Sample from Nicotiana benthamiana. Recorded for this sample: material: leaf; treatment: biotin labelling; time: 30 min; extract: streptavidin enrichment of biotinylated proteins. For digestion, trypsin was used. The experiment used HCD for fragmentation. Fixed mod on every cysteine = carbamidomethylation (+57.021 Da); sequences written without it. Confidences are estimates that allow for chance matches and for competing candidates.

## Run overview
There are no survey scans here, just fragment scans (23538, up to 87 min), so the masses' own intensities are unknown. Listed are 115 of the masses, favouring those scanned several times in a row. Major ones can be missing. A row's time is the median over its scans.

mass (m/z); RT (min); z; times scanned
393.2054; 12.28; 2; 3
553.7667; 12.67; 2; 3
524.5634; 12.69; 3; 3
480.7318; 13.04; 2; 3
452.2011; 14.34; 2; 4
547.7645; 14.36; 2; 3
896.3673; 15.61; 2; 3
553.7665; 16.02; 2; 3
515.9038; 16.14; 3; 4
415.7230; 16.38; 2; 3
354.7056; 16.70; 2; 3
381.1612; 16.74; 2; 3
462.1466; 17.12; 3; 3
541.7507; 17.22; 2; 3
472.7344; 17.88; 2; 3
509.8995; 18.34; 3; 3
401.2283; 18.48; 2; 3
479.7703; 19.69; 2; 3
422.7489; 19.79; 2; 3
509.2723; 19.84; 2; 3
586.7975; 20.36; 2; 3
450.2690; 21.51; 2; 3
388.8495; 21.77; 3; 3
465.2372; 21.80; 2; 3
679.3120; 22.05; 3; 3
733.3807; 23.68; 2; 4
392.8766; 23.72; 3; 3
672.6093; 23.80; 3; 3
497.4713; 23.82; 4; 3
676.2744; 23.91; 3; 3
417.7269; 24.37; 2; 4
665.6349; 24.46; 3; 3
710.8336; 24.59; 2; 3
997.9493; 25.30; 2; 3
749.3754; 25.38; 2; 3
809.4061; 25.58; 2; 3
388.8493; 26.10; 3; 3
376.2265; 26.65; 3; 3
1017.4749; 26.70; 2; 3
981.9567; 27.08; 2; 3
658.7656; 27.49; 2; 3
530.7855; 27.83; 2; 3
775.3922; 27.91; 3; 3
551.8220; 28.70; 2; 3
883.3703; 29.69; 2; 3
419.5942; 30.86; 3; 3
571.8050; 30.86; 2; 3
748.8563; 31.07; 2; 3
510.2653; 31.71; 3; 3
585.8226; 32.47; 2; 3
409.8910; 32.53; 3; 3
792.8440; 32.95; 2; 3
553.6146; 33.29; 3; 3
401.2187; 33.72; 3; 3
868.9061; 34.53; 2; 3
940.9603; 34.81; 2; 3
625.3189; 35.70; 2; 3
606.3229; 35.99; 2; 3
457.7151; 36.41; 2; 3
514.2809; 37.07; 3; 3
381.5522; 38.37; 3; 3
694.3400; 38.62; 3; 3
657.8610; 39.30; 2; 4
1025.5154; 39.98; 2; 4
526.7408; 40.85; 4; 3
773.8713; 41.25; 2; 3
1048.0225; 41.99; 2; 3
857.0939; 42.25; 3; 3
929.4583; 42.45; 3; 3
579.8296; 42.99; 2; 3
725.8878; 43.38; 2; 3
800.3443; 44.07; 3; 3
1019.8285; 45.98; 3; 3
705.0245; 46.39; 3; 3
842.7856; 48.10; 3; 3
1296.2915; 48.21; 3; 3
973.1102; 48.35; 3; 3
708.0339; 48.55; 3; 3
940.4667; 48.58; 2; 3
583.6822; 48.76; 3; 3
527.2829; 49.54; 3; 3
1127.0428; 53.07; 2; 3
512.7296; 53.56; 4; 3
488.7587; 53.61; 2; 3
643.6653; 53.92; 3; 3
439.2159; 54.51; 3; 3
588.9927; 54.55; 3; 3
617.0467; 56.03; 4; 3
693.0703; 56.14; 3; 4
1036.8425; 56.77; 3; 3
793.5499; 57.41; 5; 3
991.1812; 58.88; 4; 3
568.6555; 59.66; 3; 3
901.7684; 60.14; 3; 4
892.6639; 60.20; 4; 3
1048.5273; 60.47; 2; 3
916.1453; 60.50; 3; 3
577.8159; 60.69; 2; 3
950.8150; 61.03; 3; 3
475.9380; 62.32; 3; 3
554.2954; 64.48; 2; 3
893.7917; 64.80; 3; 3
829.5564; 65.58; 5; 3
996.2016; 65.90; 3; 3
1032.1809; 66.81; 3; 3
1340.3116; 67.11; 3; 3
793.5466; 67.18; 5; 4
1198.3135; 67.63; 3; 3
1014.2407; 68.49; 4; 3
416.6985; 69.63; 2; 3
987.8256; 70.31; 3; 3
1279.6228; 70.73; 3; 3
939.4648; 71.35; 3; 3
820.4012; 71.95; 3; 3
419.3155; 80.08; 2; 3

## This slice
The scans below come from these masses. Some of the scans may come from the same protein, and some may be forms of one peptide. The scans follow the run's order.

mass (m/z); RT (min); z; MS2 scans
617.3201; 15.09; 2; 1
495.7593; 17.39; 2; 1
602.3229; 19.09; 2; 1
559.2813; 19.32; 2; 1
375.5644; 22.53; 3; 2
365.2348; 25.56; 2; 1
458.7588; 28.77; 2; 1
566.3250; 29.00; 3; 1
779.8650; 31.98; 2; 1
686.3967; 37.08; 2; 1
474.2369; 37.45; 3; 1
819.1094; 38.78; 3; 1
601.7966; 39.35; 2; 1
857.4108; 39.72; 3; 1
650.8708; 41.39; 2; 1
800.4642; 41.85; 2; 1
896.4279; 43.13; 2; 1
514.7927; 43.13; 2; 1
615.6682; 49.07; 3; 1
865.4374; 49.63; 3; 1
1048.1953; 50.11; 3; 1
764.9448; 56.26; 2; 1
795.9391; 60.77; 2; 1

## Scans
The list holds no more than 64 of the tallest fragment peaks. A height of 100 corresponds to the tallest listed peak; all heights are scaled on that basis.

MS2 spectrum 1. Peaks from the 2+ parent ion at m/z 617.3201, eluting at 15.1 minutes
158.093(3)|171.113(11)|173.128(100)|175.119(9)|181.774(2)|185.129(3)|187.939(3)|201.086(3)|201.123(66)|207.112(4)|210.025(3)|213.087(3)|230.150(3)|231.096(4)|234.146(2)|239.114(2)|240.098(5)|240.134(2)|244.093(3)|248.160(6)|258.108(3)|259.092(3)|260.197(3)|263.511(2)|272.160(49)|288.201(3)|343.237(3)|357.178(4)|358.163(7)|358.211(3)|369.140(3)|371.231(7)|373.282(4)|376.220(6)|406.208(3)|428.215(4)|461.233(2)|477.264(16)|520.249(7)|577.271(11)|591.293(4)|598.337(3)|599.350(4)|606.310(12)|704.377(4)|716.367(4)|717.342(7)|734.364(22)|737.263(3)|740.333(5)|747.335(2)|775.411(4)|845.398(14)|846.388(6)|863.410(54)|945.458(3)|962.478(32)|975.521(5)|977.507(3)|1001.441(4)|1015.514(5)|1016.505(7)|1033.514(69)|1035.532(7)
Best hit: SIAVEQETQTK [high, 99%]
From: Porphobilinogen deaminase, chloroplastic (LOC104218424, A0A1U7VYY0, Nicotiana sylvestris)
Assigned peaks:
- 171.113: internal AV
- 173.128: a2
- 185.129: internal IA
- 201.123: b2
- 213.087: internal ET-H2O
- 230.150: y2-H2O
- 231.096: internal ET
- 240.098: internal EQ-H2O
- 248.160: y2
- 258.108: internal EQ
- 272.160: b3
- 357.178: internal VEQ
- 358.211: y3-H2O
- 371.231: b4
- 376.220: y3
- 428.215: internal AVEQ
- 477.264: y4
- 606.310: y5
- 717.342: y6-NH3
- 734.364: y6
- 845.398: y7-H2O
- 846.388: y7-NH3
- 863.410: y7
- 945.458: y8-NH3
- 962.478: y8
- 1033.514: y9

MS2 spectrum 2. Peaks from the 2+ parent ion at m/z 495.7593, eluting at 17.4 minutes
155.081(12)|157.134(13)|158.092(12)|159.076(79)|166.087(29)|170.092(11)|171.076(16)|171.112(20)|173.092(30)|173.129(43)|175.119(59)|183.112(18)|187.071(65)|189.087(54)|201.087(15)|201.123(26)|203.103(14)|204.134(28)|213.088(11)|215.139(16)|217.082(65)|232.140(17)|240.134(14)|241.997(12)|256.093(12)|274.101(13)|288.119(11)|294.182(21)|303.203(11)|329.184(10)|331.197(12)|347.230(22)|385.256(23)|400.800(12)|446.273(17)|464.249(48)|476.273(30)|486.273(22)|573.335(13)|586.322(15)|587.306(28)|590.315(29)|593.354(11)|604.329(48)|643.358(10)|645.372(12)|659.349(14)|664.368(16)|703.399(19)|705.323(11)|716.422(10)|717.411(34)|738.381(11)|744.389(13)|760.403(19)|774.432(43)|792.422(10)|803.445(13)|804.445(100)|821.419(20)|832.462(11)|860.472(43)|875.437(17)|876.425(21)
Best hit: GESLQESIK [high, 99%]
From: Methyltransferase (LOC104213731, A0A1U7V5B8, Nicotiana sylvestris)
Assigned peaks:
- 159.076: a2
- 187.071: b2
- 256.093: b3-H2O
- 274.101: b3
- 329.184: internal SLQ
- 347.230: y3
- 476.273: y4
- 586.322: y5-H2O
- 587.306: y5-NH3
- 604.329: y5
- 717.411: y6
- 804.445: y7

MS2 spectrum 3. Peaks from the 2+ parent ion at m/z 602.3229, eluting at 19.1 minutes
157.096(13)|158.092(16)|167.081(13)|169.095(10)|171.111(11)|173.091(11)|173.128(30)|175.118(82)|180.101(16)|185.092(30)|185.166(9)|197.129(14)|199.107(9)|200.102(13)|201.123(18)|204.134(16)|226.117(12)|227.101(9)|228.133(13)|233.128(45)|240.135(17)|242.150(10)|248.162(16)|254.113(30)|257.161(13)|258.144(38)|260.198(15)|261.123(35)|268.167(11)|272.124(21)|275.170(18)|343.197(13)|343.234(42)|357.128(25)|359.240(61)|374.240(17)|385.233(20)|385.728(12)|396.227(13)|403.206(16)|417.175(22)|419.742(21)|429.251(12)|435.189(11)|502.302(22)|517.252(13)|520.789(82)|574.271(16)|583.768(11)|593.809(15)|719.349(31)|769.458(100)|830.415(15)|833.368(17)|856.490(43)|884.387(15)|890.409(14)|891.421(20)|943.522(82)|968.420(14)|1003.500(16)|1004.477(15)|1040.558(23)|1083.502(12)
Best hit: YPSSPAVQVQK [high, 99%]
From: alpha-glucan, water dikinase (LOC104225269, A0A1U7W5M0, Nicotiana sylvestris)
Assigned peaks:
- 157.096: internal PS-CO
- 167.081: internal PS-H2O
- 171.111: internal AV
- 185.092: internal PS
- 228.133: internal VQ
- 233.128: a2
- 254.113: internal PSS-H2O
- 257.161: y2-H2O
- 258.144: y2-NH3
- 261.123: b2
- 268.167: internal PAV
- 272.124: internal PSS
- 275.170: y2
- 374.240: y3
- 385.233: y7++
- 396.227: internal PAVQ
- 417.175: b4-H2O
- 419.742: y8-H2O++
- 435.189: b4
- 502.302: y4
- 520.789: y10++
- 593.809: precursor-NH3++
- 769.458: y7
- 830.415: b8
- 856.490: y8
- 943.522: y9
- 1040.558: y10

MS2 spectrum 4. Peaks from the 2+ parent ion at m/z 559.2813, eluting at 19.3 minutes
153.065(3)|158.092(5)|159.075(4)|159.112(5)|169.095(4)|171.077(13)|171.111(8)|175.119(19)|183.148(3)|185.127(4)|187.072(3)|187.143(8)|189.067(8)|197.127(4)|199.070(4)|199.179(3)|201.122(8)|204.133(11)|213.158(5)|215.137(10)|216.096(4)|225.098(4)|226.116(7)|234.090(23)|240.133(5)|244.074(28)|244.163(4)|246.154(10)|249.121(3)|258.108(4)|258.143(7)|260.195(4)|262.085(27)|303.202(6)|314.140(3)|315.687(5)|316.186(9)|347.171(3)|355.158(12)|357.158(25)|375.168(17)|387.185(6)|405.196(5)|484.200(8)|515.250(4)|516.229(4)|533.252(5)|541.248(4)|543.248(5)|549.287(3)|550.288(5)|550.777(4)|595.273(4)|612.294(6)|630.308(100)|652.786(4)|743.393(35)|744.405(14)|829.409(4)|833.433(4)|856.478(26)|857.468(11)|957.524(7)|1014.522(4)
Best hit: CTILPQEEK [high, 99%]
From: alanine transaminase (LOC104232014, A0A1U7XAD2, Nicotiana sylvestris)
Assigned peaks:
- 187.143: internal TI-CO
- 197.127: internal TI-H2O
- 215.137: internal TI
- 226.116: internal PQ
- 234.090: a2
- 244.074: b2-H2O
- 258.108: internal QE
- 258.143: y2-H2O
- 262.085: b2
- 347.171: a3
- 355.158: internal PQE
- 357.158: b3-H2O
- 375.168: b3
- 387.185: y3-H2O
- 405.196: y3
- 484.200: internal PQEE
- 515.250: y4-H2O
- 516.229: y4-NH3
- 533.252: y4
- 612.294: y5-H2O
- 630.308: y5
- 743.393: y6
- 856.478: y7
- 957.524: y8

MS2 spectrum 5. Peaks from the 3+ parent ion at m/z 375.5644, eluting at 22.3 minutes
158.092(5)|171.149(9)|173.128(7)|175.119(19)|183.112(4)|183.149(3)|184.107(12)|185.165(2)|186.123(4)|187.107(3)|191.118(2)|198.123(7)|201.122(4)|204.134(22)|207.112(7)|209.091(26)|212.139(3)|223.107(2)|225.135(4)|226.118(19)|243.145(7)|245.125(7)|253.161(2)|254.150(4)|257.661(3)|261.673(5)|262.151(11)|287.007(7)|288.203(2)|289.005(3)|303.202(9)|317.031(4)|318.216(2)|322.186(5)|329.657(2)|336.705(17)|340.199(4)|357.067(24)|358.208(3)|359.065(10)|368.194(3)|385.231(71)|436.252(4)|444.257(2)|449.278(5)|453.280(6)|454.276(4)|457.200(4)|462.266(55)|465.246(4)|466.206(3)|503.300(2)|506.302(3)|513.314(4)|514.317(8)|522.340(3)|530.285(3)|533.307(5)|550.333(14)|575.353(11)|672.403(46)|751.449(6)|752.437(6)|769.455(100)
Best hit: INKPPLSLSR [high, 99%]
From: Uncharacterized protein LOC107759207 (LOC107759207, A0AC58RLY2, Nicotiana tabacum)
Assigned peaks:
- 158.092: y1-NH3
- 173.128: internal LS-CO
- 175.119: y1
- 183.112: internal LS-H2O
- 201.122: internal LS
- 243.145: internal NK
- 245.125: y2-NH3
- 262.151: y2
- 336.705: y6++
- 340.199: internal NKP
- 358.208: y3-NH3
- 385.231: y7++
- 436.252: b4-NH3
- 444.257: y4-H2O
- 449.278: y8++
- 453.280: b4
- 462.266: y4
- 506.302: y9++
- 522.340: a5
- 533.307: b5-NH3
- 550.333: b5
- 575.353: y5
- 672.403: y6
- 751.449: y7-H2O
- 752.437: y7-NH3
- 769.455: y7

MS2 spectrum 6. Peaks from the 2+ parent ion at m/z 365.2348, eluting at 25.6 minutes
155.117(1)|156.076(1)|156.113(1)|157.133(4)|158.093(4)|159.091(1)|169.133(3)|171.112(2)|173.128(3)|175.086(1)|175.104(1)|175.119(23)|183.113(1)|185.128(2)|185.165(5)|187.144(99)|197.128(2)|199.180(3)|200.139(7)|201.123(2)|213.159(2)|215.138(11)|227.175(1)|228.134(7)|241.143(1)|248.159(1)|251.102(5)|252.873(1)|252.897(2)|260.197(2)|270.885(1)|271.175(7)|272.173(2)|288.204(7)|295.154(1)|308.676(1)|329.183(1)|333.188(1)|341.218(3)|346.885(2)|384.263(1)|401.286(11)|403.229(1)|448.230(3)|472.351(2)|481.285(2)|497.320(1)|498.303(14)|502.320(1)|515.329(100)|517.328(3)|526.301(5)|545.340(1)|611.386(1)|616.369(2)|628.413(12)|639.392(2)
Best hit: TLGGLLR [fairly high, 95%]
From: Disease resistance RPP13-like protein 1 (LOC107799619, A0A1S4ANE7, Nicotiana tabacum)
Assigned peaks:
- 158.093: y1-NH3
- 171.112: internal LG
- 175.119: y1
- 187.144: a2
- 197.128: b2-H2O
- 199.180: internal LL-CO
- 215.138: b2
- 227.175: internal LL
- 228.134: internal LGG
- 271.175: y2-NH3
- 288.204: y2
- 329.183: b4
- 341.218: internal LGGL
- 384.263: y3-NH3
- 401.286: y3
- 498.303: y5-NH3
- 515.329: y5
- 611.386: y6-NH3
- 628.413: y6

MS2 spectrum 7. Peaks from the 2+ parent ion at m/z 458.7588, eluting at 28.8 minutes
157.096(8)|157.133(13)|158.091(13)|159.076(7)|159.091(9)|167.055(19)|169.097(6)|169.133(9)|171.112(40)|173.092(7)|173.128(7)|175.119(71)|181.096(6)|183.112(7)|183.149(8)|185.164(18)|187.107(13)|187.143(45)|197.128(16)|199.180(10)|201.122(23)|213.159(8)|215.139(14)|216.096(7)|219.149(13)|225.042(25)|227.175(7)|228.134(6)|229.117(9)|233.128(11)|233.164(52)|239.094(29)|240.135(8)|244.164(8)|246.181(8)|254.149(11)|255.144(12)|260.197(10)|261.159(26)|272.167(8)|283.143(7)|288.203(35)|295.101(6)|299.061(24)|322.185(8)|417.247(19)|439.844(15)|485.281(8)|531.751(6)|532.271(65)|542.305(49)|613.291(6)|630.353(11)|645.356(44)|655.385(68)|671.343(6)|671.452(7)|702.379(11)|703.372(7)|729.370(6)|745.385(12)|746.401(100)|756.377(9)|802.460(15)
Best hit: GITLDELR [high, 99%]
From: alpha-glucan, water dikinase (LOC104225269, A0A1U7W5M0, Nicotiana sylvestris)
Assigned peaks:
- 158.091: y1-NH3
- 171.112: b2
- 175.119: y1
- 244.164: a3
- 254.149: b3-H2O
- 288.203: y2
- 417.247: y3
- 532.271: y4
- 645.356: y5
- 729.370: y6-NH3
- 746.401: y6

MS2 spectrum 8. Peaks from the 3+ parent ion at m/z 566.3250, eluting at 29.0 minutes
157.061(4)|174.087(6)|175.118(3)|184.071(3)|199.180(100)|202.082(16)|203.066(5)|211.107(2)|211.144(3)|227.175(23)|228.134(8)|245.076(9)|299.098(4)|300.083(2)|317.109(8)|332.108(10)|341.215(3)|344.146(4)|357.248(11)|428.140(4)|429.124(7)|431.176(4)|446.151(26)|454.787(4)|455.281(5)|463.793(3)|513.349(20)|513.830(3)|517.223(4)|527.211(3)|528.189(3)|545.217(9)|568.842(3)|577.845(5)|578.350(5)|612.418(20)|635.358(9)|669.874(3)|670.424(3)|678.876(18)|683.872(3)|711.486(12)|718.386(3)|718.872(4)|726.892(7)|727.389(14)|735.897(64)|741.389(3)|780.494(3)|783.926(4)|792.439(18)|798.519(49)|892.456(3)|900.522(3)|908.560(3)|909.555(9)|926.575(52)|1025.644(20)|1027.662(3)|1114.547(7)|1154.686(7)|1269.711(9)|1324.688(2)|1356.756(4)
Best hit: IINSDEVQSVVRPIK [high, 99%]
From: 60S ribosomal protein L4-1-like (LOC104247289, A0A1U7YQQ1, Nicotiana sylvestris)
Assigned peaks:
- 174.087: internal NS-CO
- 184.071: internal NS-H2O
- 199.180: a2
- 202.082: internal NS
- 203.066: internal SD
- 211.144: internal PI
- 227.175: b2
- 228.134: internal IN
- 245.076: internal DE
- 299.098: internal NSD-H2O
- 317.109: internal NSD
- 332.108: internal SDE
- 341.215: b3
- 344.146: internal DEV
- 357.248: y3
- 431.176: internal SDEV
- 446.151: internal NSDE
- 454.787: y8-H2O++
- 455.281: y8-NH3++
- 463.793: y8++
- 513.349: y4
- 568.842: y10-H2O++
- 577.845: y10++
- 578.350: y10++ M+1
- 612.418: y5
- 635.358: y11++
- 669.874: y12-H2O++
- 678.876: y12++
- 711.486: y6
- 726.892: y13-H2O++
- 727.389: y13-NH3++
- 735.897: y13++
- 783.926: y14-NH3++
- 792.439: y14++
- 798.519: y7
- 908.560: y8-H2O
- 909.555: y8-NH3
- 926.575: y8
- 1025.644: y9
- 1154.686: y10
- 1269.711: y11
- 1356.756: y12

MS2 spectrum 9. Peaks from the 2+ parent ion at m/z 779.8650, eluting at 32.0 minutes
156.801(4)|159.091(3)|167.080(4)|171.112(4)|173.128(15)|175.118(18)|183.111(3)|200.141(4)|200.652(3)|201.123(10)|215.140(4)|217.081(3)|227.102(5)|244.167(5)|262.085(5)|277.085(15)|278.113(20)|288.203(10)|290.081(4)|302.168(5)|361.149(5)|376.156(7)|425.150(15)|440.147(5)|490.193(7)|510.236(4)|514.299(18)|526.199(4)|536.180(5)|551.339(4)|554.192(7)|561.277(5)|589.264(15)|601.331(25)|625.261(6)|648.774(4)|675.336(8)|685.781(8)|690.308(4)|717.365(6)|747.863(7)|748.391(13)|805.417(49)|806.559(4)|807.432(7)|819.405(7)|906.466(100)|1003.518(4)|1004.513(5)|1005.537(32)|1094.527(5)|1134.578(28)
Best hit: GGYM(ox)EVTGFSPEIR [high, 99%]
From: a variant or close relative of alanine transaminase (LOC104232014, A0A1U7XAD2, Nicotiana sylvestris)
Assigned peaks:
- 173.128: internal VT-CO
- 175.118: y1
- 183.111: internal VT-H2O
- 201.123: internal VT
- 227.102: internal PE
- 277.085: internal M(ox)E
- 278.113: b3
- 288.203: y2
- 361.149: b4-CH4SO
- 376.156: internal M(ox)EV
- 425.150: b4
- 440.147: internal YM(ox)E
- 490.193: b5-CH4SO
- 514.299: y4
- 526.199: a5
- 536.180: b5-H2O
- 554.192: b5
- 589.264: b6-CH4SO
- 601.331: y5
- 690.308: b7-CH4SO
- 747.863: precursor-CH4SO++
- 748.391: y6
- 805.417: y7
- 906.466: y8
- 1005.537: y9
- 1134.578: y10

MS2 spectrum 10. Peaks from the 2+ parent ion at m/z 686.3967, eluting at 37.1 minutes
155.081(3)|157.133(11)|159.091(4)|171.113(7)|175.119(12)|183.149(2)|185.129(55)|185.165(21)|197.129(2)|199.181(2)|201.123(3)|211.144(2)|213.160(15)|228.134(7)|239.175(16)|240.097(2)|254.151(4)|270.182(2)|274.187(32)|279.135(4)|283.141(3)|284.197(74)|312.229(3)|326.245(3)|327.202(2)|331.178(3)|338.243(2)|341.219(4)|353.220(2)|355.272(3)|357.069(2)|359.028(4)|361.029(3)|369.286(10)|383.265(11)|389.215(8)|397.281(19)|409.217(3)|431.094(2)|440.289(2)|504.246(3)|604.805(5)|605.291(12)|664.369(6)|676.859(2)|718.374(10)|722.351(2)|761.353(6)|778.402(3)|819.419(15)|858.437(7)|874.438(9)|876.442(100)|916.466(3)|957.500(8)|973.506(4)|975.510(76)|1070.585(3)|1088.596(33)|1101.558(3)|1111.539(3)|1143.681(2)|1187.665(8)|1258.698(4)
Best hit: IAVIVGTITDDVR [high, 99%]
From: a variant or close relative of Uncharacterized protein LOC107759207 (LOC107759207, A0AC58RLY2, Nicotiana tabacum)
Assigned peaks:
- 157.133: a2
- 171.113: internal AV
- 175.119: y1
- 185.129: b2
- 185.165: internal VI-CO
- 213.160: internal VI
- 270.182: internal IVG
- 274.187: y2
- 284.197: b3
- 312.229: internal VIV
- 369.286: a4
- 383.265: internal AVIV
- 389.215: y3
- 397.281: b4
- 504.246: y4
- 605.291: y5
- 718.374: y6
- 819.419: y7
- 858.437: y8-H2O
- 876.442: y8
- 957.500: y9-H2O
- 975.510: y9
- 1070.585: y10-H2O
- 1088.596: y10
- 1187.665: y11
- 1258.698: y12

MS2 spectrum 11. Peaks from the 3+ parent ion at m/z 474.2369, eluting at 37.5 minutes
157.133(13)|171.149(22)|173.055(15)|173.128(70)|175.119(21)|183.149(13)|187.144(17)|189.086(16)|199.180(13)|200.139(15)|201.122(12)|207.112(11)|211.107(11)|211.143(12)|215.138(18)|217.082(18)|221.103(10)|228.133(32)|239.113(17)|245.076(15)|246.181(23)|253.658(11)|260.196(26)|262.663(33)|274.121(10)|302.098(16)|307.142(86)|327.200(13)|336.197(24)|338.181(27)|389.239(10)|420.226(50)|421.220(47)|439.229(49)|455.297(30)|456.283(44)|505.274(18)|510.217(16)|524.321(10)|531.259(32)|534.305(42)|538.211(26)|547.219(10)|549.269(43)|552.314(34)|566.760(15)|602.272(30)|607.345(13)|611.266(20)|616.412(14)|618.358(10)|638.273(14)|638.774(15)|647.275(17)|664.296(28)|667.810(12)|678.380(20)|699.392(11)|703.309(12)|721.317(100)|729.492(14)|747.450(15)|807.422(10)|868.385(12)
Best hit: not identified

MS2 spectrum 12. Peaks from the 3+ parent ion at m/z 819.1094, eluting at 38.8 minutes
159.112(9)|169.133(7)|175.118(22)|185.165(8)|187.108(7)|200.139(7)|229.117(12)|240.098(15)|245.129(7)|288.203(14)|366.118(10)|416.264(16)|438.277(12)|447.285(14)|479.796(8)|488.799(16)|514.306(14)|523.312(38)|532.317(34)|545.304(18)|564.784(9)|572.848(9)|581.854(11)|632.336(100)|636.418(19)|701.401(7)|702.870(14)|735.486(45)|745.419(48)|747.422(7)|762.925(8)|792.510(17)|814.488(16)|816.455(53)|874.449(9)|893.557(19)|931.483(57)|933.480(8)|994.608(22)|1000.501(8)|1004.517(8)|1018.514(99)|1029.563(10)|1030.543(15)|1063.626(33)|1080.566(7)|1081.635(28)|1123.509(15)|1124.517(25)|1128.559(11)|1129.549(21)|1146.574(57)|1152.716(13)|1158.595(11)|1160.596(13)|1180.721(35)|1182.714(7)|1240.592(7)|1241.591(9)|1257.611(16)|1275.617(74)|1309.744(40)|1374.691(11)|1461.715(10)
Best hit: IGRPVLVGTTSVEQSDALSEQLR [high, 99%]
From: Protein translocase subunit SecA (LOC107827375, A0A1S4D963, Nicotiana tabacum)
Assigned peaks:
- 159.112: internal SV-CO
- 175.118: y1
- 187.108: internal SV
- 229.117: internal VE
- 288.203: y2
- 416.264: y3
- 438.277: b9-H2O++
- 447.285: b9++
- 488.799: b10-H2O++
- 532.317: b11-H2O++
- 545.304: y4
- 564.784: y10-H2O++
- 581.854: b12-H2O++
- 632.336: y5
- 636.418: b6
- 735.486: b7
- 745.419: y6
- 762.925: b15++
- 792.510: b8
- 816.455: y7
- 893.557: b9
- 931.483: y8
- 994.608: b10
- 1000.501: y9-H2O
- 1018.514: y9
- 1063.626: b11-H2O
- 1081.635: b11
- 1128.559: y10-H2O
- 1129.549: y10-NH3
- 1146.574: y10
- 1257.611: y11-H2O
- 1275.617: y11
- 1309.744: b13
- 1374.691: y12
- 1461.715: y13

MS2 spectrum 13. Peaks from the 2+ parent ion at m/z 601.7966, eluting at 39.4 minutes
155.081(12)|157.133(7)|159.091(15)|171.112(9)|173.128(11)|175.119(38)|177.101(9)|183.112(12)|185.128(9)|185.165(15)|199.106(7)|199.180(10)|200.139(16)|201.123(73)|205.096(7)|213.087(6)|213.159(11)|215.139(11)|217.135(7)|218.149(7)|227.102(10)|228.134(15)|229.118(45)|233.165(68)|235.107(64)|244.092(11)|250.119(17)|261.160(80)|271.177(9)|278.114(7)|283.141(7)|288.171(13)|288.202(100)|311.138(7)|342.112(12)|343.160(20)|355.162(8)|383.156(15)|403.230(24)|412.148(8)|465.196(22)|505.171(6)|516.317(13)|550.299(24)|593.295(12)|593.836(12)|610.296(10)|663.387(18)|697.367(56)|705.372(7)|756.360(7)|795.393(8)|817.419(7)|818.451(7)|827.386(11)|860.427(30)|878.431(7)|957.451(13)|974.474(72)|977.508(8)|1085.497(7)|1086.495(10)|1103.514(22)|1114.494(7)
Best hit: VENYFFDIR [high, 99%]
From: Protein translocase subunit SecA (LOC107827375, A0A1S4D963, Nicotiana tabacum)
Assigned peaks:
- 175.119: y1
- 201.123: a2
- 229.118: b2
- 244.092: internal EN
- 250.119: internal NY-CO
- 271.177: y2-NH3
- 278.114: internal NY
- 288.202: y2
- 311.138: internal YF
- 343.160: b3
- 403.230: y3
- 550.299: y4
- 697.367: y5
- 860.427: y6
- 957.451: y7-NH3
- 974.474: y7
- 1085.497: y8-H2O
- 1086.495: y8-NH3
- 1103.514: y8

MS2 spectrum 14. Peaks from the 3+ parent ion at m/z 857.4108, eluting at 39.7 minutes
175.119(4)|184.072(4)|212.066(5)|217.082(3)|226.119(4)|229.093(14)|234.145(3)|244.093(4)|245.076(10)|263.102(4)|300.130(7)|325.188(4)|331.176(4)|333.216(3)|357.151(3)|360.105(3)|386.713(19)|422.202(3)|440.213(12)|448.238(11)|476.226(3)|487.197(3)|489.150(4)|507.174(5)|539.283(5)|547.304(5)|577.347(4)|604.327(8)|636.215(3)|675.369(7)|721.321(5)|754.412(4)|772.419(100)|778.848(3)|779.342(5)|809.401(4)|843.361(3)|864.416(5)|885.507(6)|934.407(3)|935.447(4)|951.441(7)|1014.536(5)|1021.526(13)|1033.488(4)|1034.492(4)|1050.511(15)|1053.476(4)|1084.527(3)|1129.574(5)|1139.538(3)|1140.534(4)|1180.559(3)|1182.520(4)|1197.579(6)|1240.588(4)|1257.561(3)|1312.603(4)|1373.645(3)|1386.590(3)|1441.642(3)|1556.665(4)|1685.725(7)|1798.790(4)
Best hit: NNAGFPHNVVFDEDEIPAGVDVSK [high, 99%]
From: Plastocyanin A'/A'' (P35476, Nicotiana tabacum)
Assigned peaks:
- 212.066: b2-NH3
- 217.082: internal DE-CO
- 226.119: internal PAG
- 229.093: b2
- 234.145: y2
- 245.076: internal DE
- 263.102: internal FD
- 300.130: b3
- 325.188: internal PAGV
- 333.216: y3
- 357.151: b4
- 360.105: internal DED
- 386.713: y8++
- 440.213: internal PAGVD
- 448.238: y4
- 476.226: b9++
- 487.197: b5-NH3
- 489.150: internal DEDE
- 507.174: internal FDED
- 539.283: internal PAGVDV
- 547.304: y5
- 604.327: y6
- 675.369: y7
- 721.321: b13++
- 754.412: y8-H2O
- 772.419: y8
- 778.848: b14++
- 843.361: b15++
- 885.507: y9
- 934.407: b9-NH3
- 951.441: b9
- 1014.536: y10
- 1033.488: b10-NH3
- 1034.492: b10-NH3 M+1
- 1050.511: b10
- 1053.476: b20-NH3++
- 1129.574: y11
- 1180.559: b11-NH3
- 1197.579: b11
- 1240.588: y12-H2O
- 1312.603: b12
- 1373.645: y13
- 1441.642: b13
- 1556.665: b14
- 1685.725: b15
- 1798.790: b16

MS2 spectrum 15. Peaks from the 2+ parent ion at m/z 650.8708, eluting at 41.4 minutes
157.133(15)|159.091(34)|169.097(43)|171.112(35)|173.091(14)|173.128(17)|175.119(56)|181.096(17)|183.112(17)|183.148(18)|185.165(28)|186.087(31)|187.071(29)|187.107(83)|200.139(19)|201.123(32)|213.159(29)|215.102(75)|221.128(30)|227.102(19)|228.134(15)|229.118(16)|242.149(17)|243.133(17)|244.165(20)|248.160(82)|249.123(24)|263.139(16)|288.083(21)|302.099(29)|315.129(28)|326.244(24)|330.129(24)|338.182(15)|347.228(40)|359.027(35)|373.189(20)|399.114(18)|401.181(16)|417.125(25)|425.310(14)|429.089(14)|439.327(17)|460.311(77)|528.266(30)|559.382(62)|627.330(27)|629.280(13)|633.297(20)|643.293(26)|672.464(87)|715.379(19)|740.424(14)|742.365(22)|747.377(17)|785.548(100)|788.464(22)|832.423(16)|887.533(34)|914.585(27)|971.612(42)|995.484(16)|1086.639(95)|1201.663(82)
Best hit: VDDGELLVLVTK [high, 99%]
From: alpha-glucan, water dikinase (LOC104225269, A0A1U7W5M0, Nicotiana sylvestris)
Assigned peaks:
- 173.128: internal VT-CO
- 183.112: internal VT-H2O
- 185.165: internal LV-CO
- 187.071: internal GE
- 187.107: a2
- 201.123: internal VT
- 213.159: internal LV
- 215.102: b2
- 243.133: internal EL
- 248.160: y2
- 288.083: internal DDG
- 302.099: internal DGE
- 326.244: internal LLV
- 330.129: b3
- 347.228: y3
- 417.125: internal DDGE
- 425.310: internal LVLV
- 439.327: internal LLVL
- 460.311: y4
- 559.382: y5
- 629.280: b6
- 672.464: y6
- 742.365: b7
- 785.548: y7
- 914.585: y8
- 971.612: y9
- 1086.639: y10
- 1201.663: y11

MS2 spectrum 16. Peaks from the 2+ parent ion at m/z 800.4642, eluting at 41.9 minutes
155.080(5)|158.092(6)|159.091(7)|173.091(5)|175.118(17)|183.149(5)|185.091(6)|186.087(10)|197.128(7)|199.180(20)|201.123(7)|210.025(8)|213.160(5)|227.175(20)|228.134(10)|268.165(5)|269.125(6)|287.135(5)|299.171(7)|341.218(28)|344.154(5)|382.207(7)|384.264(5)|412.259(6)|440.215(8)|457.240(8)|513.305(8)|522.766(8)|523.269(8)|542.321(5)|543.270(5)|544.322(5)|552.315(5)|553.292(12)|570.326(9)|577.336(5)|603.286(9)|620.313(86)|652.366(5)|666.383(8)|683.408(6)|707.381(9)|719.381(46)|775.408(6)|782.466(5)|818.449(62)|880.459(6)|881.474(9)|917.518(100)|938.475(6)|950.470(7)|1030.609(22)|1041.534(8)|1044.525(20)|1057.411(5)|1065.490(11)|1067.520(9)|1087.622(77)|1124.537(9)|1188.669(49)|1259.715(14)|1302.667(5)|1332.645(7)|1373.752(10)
Best hit: LLNATGIVVVPGSGFR [high, 99%]
From: alanine transaminase (LOC104232014, A0A1U7XAD2, Nicotiana sylvestris)
Assigned peaks:
- 155.080: internal PG
- 158.092: y1-NH3
- 173.091: internal AT
- 175.118: y1
- 186.087: internal NA
- 197.128: internal VP
- 199.180: a2
- 213.160: internal IV
- 227.175: b2
- 228.134: internal LN
- 269.125: internal NAT-H2O
- 287.135: internal NAT
- 299.171: internal LNA
- 341.218: b3
- 344.154: internal NATG
- 412.259: b4
- 513.305: b5
- 544.322: y11++
- 552.315: b6-H2O
- 553.292: b6-NH3
- 570.326: b6
- 603.286: y6-NH3
- 620.313: y6
- 666.383: b7-NH3
- 683.408: b7
- 719.381: y7
- 782.466: b8
- 818.449: y8
- 917.518: y9
- 1030.609: y10
- 1087.622: y11
- 1188.669: y12
- 1259.715: y13
- 1373.752: y14
Probably mixed in: YRVENLYEGPLDDQYANAIR, charge 3, m/z 800.39; its peaks: y6 707.381, b6 775.408, b7 938.475, y8 950.470, y9 1065.490, b8 1067.520, b9 1124.537, y12 1332.645

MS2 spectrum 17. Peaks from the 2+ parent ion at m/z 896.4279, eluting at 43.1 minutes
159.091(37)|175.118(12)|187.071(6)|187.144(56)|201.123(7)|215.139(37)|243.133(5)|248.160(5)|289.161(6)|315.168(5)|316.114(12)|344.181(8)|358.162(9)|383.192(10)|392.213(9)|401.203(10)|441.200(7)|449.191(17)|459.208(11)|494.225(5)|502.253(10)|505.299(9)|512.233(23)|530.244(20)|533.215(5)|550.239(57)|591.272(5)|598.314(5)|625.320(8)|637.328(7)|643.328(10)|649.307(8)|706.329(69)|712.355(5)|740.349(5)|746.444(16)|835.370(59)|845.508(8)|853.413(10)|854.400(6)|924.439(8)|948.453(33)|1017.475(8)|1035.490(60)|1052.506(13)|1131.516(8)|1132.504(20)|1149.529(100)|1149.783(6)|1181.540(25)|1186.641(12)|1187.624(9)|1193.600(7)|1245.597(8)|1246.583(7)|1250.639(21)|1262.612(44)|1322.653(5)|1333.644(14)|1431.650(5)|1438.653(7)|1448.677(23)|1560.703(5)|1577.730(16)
Best hit: TLEDALNSLEGVTCNR [high, 99%]
From: alanine transaminase (LOC104232014, A0A1U7XAD2, Nicotiana sylvestris)
Assigned peaks:
- 175.118: y1
- 187.071: internal DA
- 187.144: a2
- 201.123: internal SL
- 215.139: b2
- 243.133: internal LE
- 289.161: y2
- 315.168: internal LNS
- 316.114: internal EDA
- 344.181: b3
- 358.162: internal LED
- 441.200: b4-H2O
- 449.191: y3
- 459.208: b4
- 502.253: a5
- 512.233: b5-H2O
- 530.244: b5
- 533.215: y4-NH3
- 550.239: y4
- 625.320: b6-H2O
- 643.328: b6
- 649.307: y5
- 706.329: y6
- 740.349: b7-NH3
- 835.370: y7
- 948.453: y8
- 1017.475: y9-H2O
- 1035.490: y9
- 1131.516: y10-H2O
- 1132.504: y10-NH3
- 1149.529: y10
- 1245.597: y11-NH3
- 1262.612: y11
- 1333.644: y12
- 1431.650: y13-NH3
- 1448.677: y13
- 1560.703: y14-NH3
- 1577.730: y14

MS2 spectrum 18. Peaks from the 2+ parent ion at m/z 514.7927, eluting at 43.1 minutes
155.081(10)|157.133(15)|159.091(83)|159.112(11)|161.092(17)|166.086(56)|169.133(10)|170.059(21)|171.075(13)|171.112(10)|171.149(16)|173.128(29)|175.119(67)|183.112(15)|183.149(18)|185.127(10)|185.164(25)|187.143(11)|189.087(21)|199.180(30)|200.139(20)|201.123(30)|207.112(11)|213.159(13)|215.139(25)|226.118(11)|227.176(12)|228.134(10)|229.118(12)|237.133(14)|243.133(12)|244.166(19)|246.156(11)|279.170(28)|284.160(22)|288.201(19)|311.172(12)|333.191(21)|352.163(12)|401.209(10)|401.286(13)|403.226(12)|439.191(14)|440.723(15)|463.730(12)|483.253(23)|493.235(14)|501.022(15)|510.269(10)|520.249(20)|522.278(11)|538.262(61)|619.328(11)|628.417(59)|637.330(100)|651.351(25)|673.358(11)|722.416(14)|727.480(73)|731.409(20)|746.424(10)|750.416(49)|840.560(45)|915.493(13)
Best hit: VHDSVVLIF [high, 99%]
From: V-type proton ATPase subunit (LOC104237547, A0A1U7XD85, Nicotiana sylvestris)
Assigned peaks:
- 166.086: y1
- 237.133: b2
- 279.170: y2
- 352.163: b3
- 439.191: b4
- 510.269: a5
- 520.249: b5-H2O
- 538.262: b5
- 619.328: b6-H2O
- 637.330: b6
- 722.416: a7
- 750.416: b7

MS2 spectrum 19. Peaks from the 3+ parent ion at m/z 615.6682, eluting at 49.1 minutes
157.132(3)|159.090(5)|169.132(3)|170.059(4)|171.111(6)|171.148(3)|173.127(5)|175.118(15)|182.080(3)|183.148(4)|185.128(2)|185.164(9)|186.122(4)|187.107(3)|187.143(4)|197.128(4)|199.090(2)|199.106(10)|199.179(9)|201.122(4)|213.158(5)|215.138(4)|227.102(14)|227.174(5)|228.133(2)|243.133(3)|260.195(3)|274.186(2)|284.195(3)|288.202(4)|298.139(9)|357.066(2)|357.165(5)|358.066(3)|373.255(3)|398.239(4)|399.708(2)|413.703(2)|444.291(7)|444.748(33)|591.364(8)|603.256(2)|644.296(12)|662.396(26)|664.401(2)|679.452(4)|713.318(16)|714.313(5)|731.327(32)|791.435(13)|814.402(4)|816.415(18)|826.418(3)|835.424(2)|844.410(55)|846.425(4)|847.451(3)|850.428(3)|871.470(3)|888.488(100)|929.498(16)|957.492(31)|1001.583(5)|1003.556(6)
Best hit: RGDSLDSLLPEAFAVVR [high, 99%]
From: Protein translocase subunit SecA (LOC107827375, A0A1S4D963, Nicotiana tabacum)
Assigned peaks:
- 171.111: internal AV
- 173.127: internal SL-CO
- 175.118: y1
- 199.106: internal PE-CO
- 199.179: internal LL-CO
- 201.122: internal SL
- 227.102: internal PE
- 227.174: internal LL
- 274.186: y2
- 298.139: internal PEA
- 357.165: b7-H2O++
- 373.255: y3
- 413.703: b8-H2O++
- 444.291: y4
- 444.748: y8++
- 591.364: y5
- 644.296: b6
- 662.396: y6
- 713.318: b7-H2O
- 731.327: b7
- 791.435: y7
- 816.415: a8
- 844.410: b8
- 871.470: y8-NH3
- 888.488: y8
- 929.498: a9
- 957.492: b9
- 1001.583: y9

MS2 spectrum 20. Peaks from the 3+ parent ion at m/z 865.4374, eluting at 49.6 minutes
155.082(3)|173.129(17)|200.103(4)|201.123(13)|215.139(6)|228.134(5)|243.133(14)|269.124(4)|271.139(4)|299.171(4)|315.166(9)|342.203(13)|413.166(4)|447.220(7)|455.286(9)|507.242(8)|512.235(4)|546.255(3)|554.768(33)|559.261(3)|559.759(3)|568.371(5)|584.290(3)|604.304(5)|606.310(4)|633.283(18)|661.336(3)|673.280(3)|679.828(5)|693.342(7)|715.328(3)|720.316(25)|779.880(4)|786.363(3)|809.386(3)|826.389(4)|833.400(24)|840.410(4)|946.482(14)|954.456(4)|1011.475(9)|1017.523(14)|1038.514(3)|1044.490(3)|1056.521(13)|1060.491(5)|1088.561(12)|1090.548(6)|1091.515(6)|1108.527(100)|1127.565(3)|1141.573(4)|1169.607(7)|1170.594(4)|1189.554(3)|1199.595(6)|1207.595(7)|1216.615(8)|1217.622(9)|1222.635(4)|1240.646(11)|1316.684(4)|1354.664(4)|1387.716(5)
Best hit: not identified

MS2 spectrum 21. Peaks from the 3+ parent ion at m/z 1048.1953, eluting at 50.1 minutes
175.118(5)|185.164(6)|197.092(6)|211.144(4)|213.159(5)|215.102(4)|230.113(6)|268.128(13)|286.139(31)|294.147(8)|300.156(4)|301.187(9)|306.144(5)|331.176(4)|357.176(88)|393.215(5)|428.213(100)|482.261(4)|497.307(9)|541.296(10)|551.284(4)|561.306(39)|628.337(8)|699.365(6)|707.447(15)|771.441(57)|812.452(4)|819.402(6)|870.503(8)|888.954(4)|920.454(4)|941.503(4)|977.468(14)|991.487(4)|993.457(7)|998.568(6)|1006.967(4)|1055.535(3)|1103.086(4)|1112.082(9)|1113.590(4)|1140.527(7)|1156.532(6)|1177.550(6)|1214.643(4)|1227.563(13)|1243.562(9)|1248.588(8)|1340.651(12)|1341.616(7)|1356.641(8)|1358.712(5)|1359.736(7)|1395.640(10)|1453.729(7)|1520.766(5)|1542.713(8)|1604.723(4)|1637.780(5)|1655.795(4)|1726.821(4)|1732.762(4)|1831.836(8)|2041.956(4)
Best hit: (ac)-ATAAAIPTTTVQALENDM(ox)ATDGAVPLPAVM(ox)K [fairly high, 90%]
From: a variant or close relative of 60S ribosomal protein L4-1-like (LOC104247289, A0A1U7YQQ1, Nicotiana sylvestris)
Assigned peaks:
- 197.092: b2-H2O
- 211.144: internal IP
- 215.102: b2
- 268.128: b3-H2O
- 286.139: b3
- 294.147: y2
- 300.156: internal PTT
- 357.176: b4
- 393.215: y3
- 428.213: b5
- 497.307: y5-CH4SO
- 541.296: b6
- 561.306: y5
- 707.447: y7-CH4SO
- 771.441: y7
- 870.503: y8
- 998.568: y10
- 1113.590: y11
- 1214.643: y12
- 1726.821: y17-CH4SO

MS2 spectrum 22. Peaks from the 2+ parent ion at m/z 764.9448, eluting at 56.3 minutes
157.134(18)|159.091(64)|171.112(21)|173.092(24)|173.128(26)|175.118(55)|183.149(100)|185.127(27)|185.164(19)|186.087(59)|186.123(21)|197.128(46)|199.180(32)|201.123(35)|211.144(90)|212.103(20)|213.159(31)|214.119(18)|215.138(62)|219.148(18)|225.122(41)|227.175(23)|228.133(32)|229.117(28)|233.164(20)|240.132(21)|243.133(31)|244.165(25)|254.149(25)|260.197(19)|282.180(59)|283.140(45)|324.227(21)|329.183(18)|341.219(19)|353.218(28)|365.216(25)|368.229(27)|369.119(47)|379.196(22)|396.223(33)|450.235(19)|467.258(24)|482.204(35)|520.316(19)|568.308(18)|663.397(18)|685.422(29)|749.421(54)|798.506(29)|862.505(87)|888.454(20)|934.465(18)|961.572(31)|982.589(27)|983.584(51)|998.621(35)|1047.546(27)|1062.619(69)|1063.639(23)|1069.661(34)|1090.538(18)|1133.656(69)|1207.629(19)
Best hit: ANPLATVLSAAM(ox)LLK [high, 99%]
From: 3-isopropylmalate dehydrogenase (LOC107784121, A0A1S3Z8Z5, Nicotiana tabacum)
Assigned peaks:
- 186.087: b2
- 260.197: y2
- 282.180: internal PLA
- 283.140: b3
- 368.229: a4
- 379.196: b4-NH3
- 396.223: b4
- 450.235: b5-NH3
- 467.258: b5
- 520.316: y4
- 568.308: b6
- 663.397: y13-H2O++
- 685.422: y7-CH4SO
- 749.421: y7
- 798.506: y8-CH4SO
- 862.505: y8
- 961.572: y9
- 998.621: y10-CH4SO
- 1062.619: y10
- 1069.661: y11-CH4SO
- 1133.656: y11

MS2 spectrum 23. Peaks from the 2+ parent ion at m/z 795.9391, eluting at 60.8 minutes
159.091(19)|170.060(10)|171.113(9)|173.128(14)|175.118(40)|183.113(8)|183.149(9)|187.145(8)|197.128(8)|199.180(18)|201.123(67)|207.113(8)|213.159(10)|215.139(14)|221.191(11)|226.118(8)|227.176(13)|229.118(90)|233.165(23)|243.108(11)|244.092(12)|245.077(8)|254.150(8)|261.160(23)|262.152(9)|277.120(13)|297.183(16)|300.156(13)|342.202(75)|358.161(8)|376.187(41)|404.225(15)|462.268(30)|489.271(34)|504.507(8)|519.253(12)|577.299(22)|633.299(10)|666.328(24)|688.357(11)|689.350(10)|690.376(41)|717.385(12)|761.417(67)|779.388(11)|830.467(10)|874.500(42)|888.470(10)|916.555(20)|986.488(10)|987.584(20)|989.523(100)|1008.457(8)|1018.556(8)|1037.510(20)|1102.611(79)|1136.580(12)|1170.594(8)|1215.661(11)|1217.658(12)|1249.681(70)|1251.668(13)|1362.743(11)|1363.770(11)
Best hit: DLLFLDIALDSTVR [high, 99%]
From: alpha-glucan, water dikinase (LOC104225269, A0A1U7W5M0, Nicotiana sylvestris)
Assigned peaks:
- 175.118: y1
- 199.180: internal LL-CO
- 201.123: a2
- 227.176: internal LL
- 229.118: b2
- 233.165: internal LF-CO
- 261.160: internal LF
- 300.156: internal DIA
- 342.202: b3
- 376.187: internal FLD
- 462.268: y4
- 489.271: b4
- 577.299: y5
- 690.376: y6
- 717.385: b6
- 761.417: y7
- 830.467: b7
- 874.500: y8
- 989.523: y9
- 1102.611: y10
- 1249.681: y11
- 1362.743: y12

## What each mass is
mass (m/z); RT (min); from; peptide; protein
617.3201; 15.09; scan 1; SIAVEQETQTK; Porphobilinogen deaminase, chloroplastic (A0A1U7VYY0)
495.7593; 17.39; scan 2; GESLQESIK; Methyltransferase (A0A1U7V5B8)
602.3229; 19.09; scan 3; YPSSPAVQVQK; alpha-glucan, water dikinase (A0A1U7W5M0)
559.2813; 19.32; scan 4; CTILPQEEK; alanine transaminase (A0A1U7XAD2)
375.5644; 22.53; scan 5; INKPPLSLSR; Uncharacterized protein LOC107759207 (A0AC58RLY2)
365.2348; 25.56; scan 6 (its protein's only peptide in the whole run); TLGGLLR; Disease resistance RPP13-like protein 1 (A0A1S4ANE7) (rests on one peptide)
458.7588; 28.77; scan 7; GITLDELR; alpha-glucan, water dikinase (A0A1U7W5M0)
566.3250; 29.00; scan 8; IINSDEVQSVVRPIK; 60S ribosomal protein L4-1-like (A0A1U7YQQ1)
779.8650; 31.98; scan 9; GGYM(ox)EVTGFSPEIR; a variant or close relative of alanine transaminase (A0A1U7XAD2)
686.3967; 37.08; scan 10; IAVIVGTITDDVR; a variant or close relative of Uncharacterized protein LOC107759207 (A0AC58RLY2)
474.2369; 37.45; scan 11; no label; -
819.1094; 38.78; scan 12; IGRPVLVGTTSVEQSDALSEQLR; Protein translocase subunit SecA (A0A1S4D963)
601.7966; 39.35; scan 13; VENYFFDIR; Protein translocase subunit SecA (A0A1S4D963)
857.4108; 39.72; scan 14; NNAGFPHNVVFDEDEIPAGVDVSK; Plastocyanin A'/A'' (P35476)
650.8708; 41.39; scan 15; VDDGELLVLVTK; alpha-glucan, water dikinase (A0A1U7W5M0)
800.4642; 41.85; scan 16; LLNATGIVVVPGSGFR; alanine transaminase (A0A1U7XAD2)
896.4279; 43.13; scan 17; TLEDALNSLEGVTCNR; alanine transaminase (A0A1U7XAD2)
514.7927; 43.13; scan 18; VHDSVVLIF; V-type proton ATPase subunit (A0A1U7XD85)
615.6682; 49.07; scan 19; RGDSLDSLLPEAFAVVR; Protein translocase subunit SecA (A0A1S4D963)
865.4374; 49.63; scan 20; no label; -
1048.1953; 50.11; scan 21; (ac)-ATAAAIPTTTVQALENDM(ox)ATDGAVPLPAVM(ox)K; a variant or close relative of 60S ribosomal protein L4-1-like (A0A1U7YQQ1)
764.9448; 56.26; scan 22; ANPLATVLSAAM(ox)LLK; 3-isopropylmalate dehydrogenase (A0A1S3Z8Z5)
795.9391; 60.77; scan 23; DLLFLDIALDSTVR; alpha-glucan, water dikinase (A0A1U7W5M0)

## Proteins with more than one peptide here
- Scans 3, 7, 15 and 23: 4 peptides of alpha-glucan, water dikinase (LOC104225269, A0A1U7W5M0, Nicotiana sylvestris). These scans cover residues 337-344, 384-394, 428-439 and 887-900 of its 1496 residues.
- Scans 4, 9, 16 and 17: 4 peptides of alanine transaminase (LOC104232014, A0A1U7XAD2, Nicotiana sylvestris) or of its close relatives.
- Scans 5 and 10: 2 peptides of Uncharacterized protein LOC107759207 (LOC107759207, A0AC58RLY2, Nicotiana tabacum) or of its close relatives.
- Scans 8 and 21: 2 peptides of 60S ribosomal protein L4-1-like (LOC104247289, A0A1U7YQQ1, Nicotiana sylvestris) or of its close relatives.
- Scans 12, 13 and 19: 3 peptides of Protein translocase subunit SecA (LOC107827375, A0A1S4D963, Nicotiana tabacum). These scans cover residues 137-153, 510-532 and 787-795 of its 1028 residues.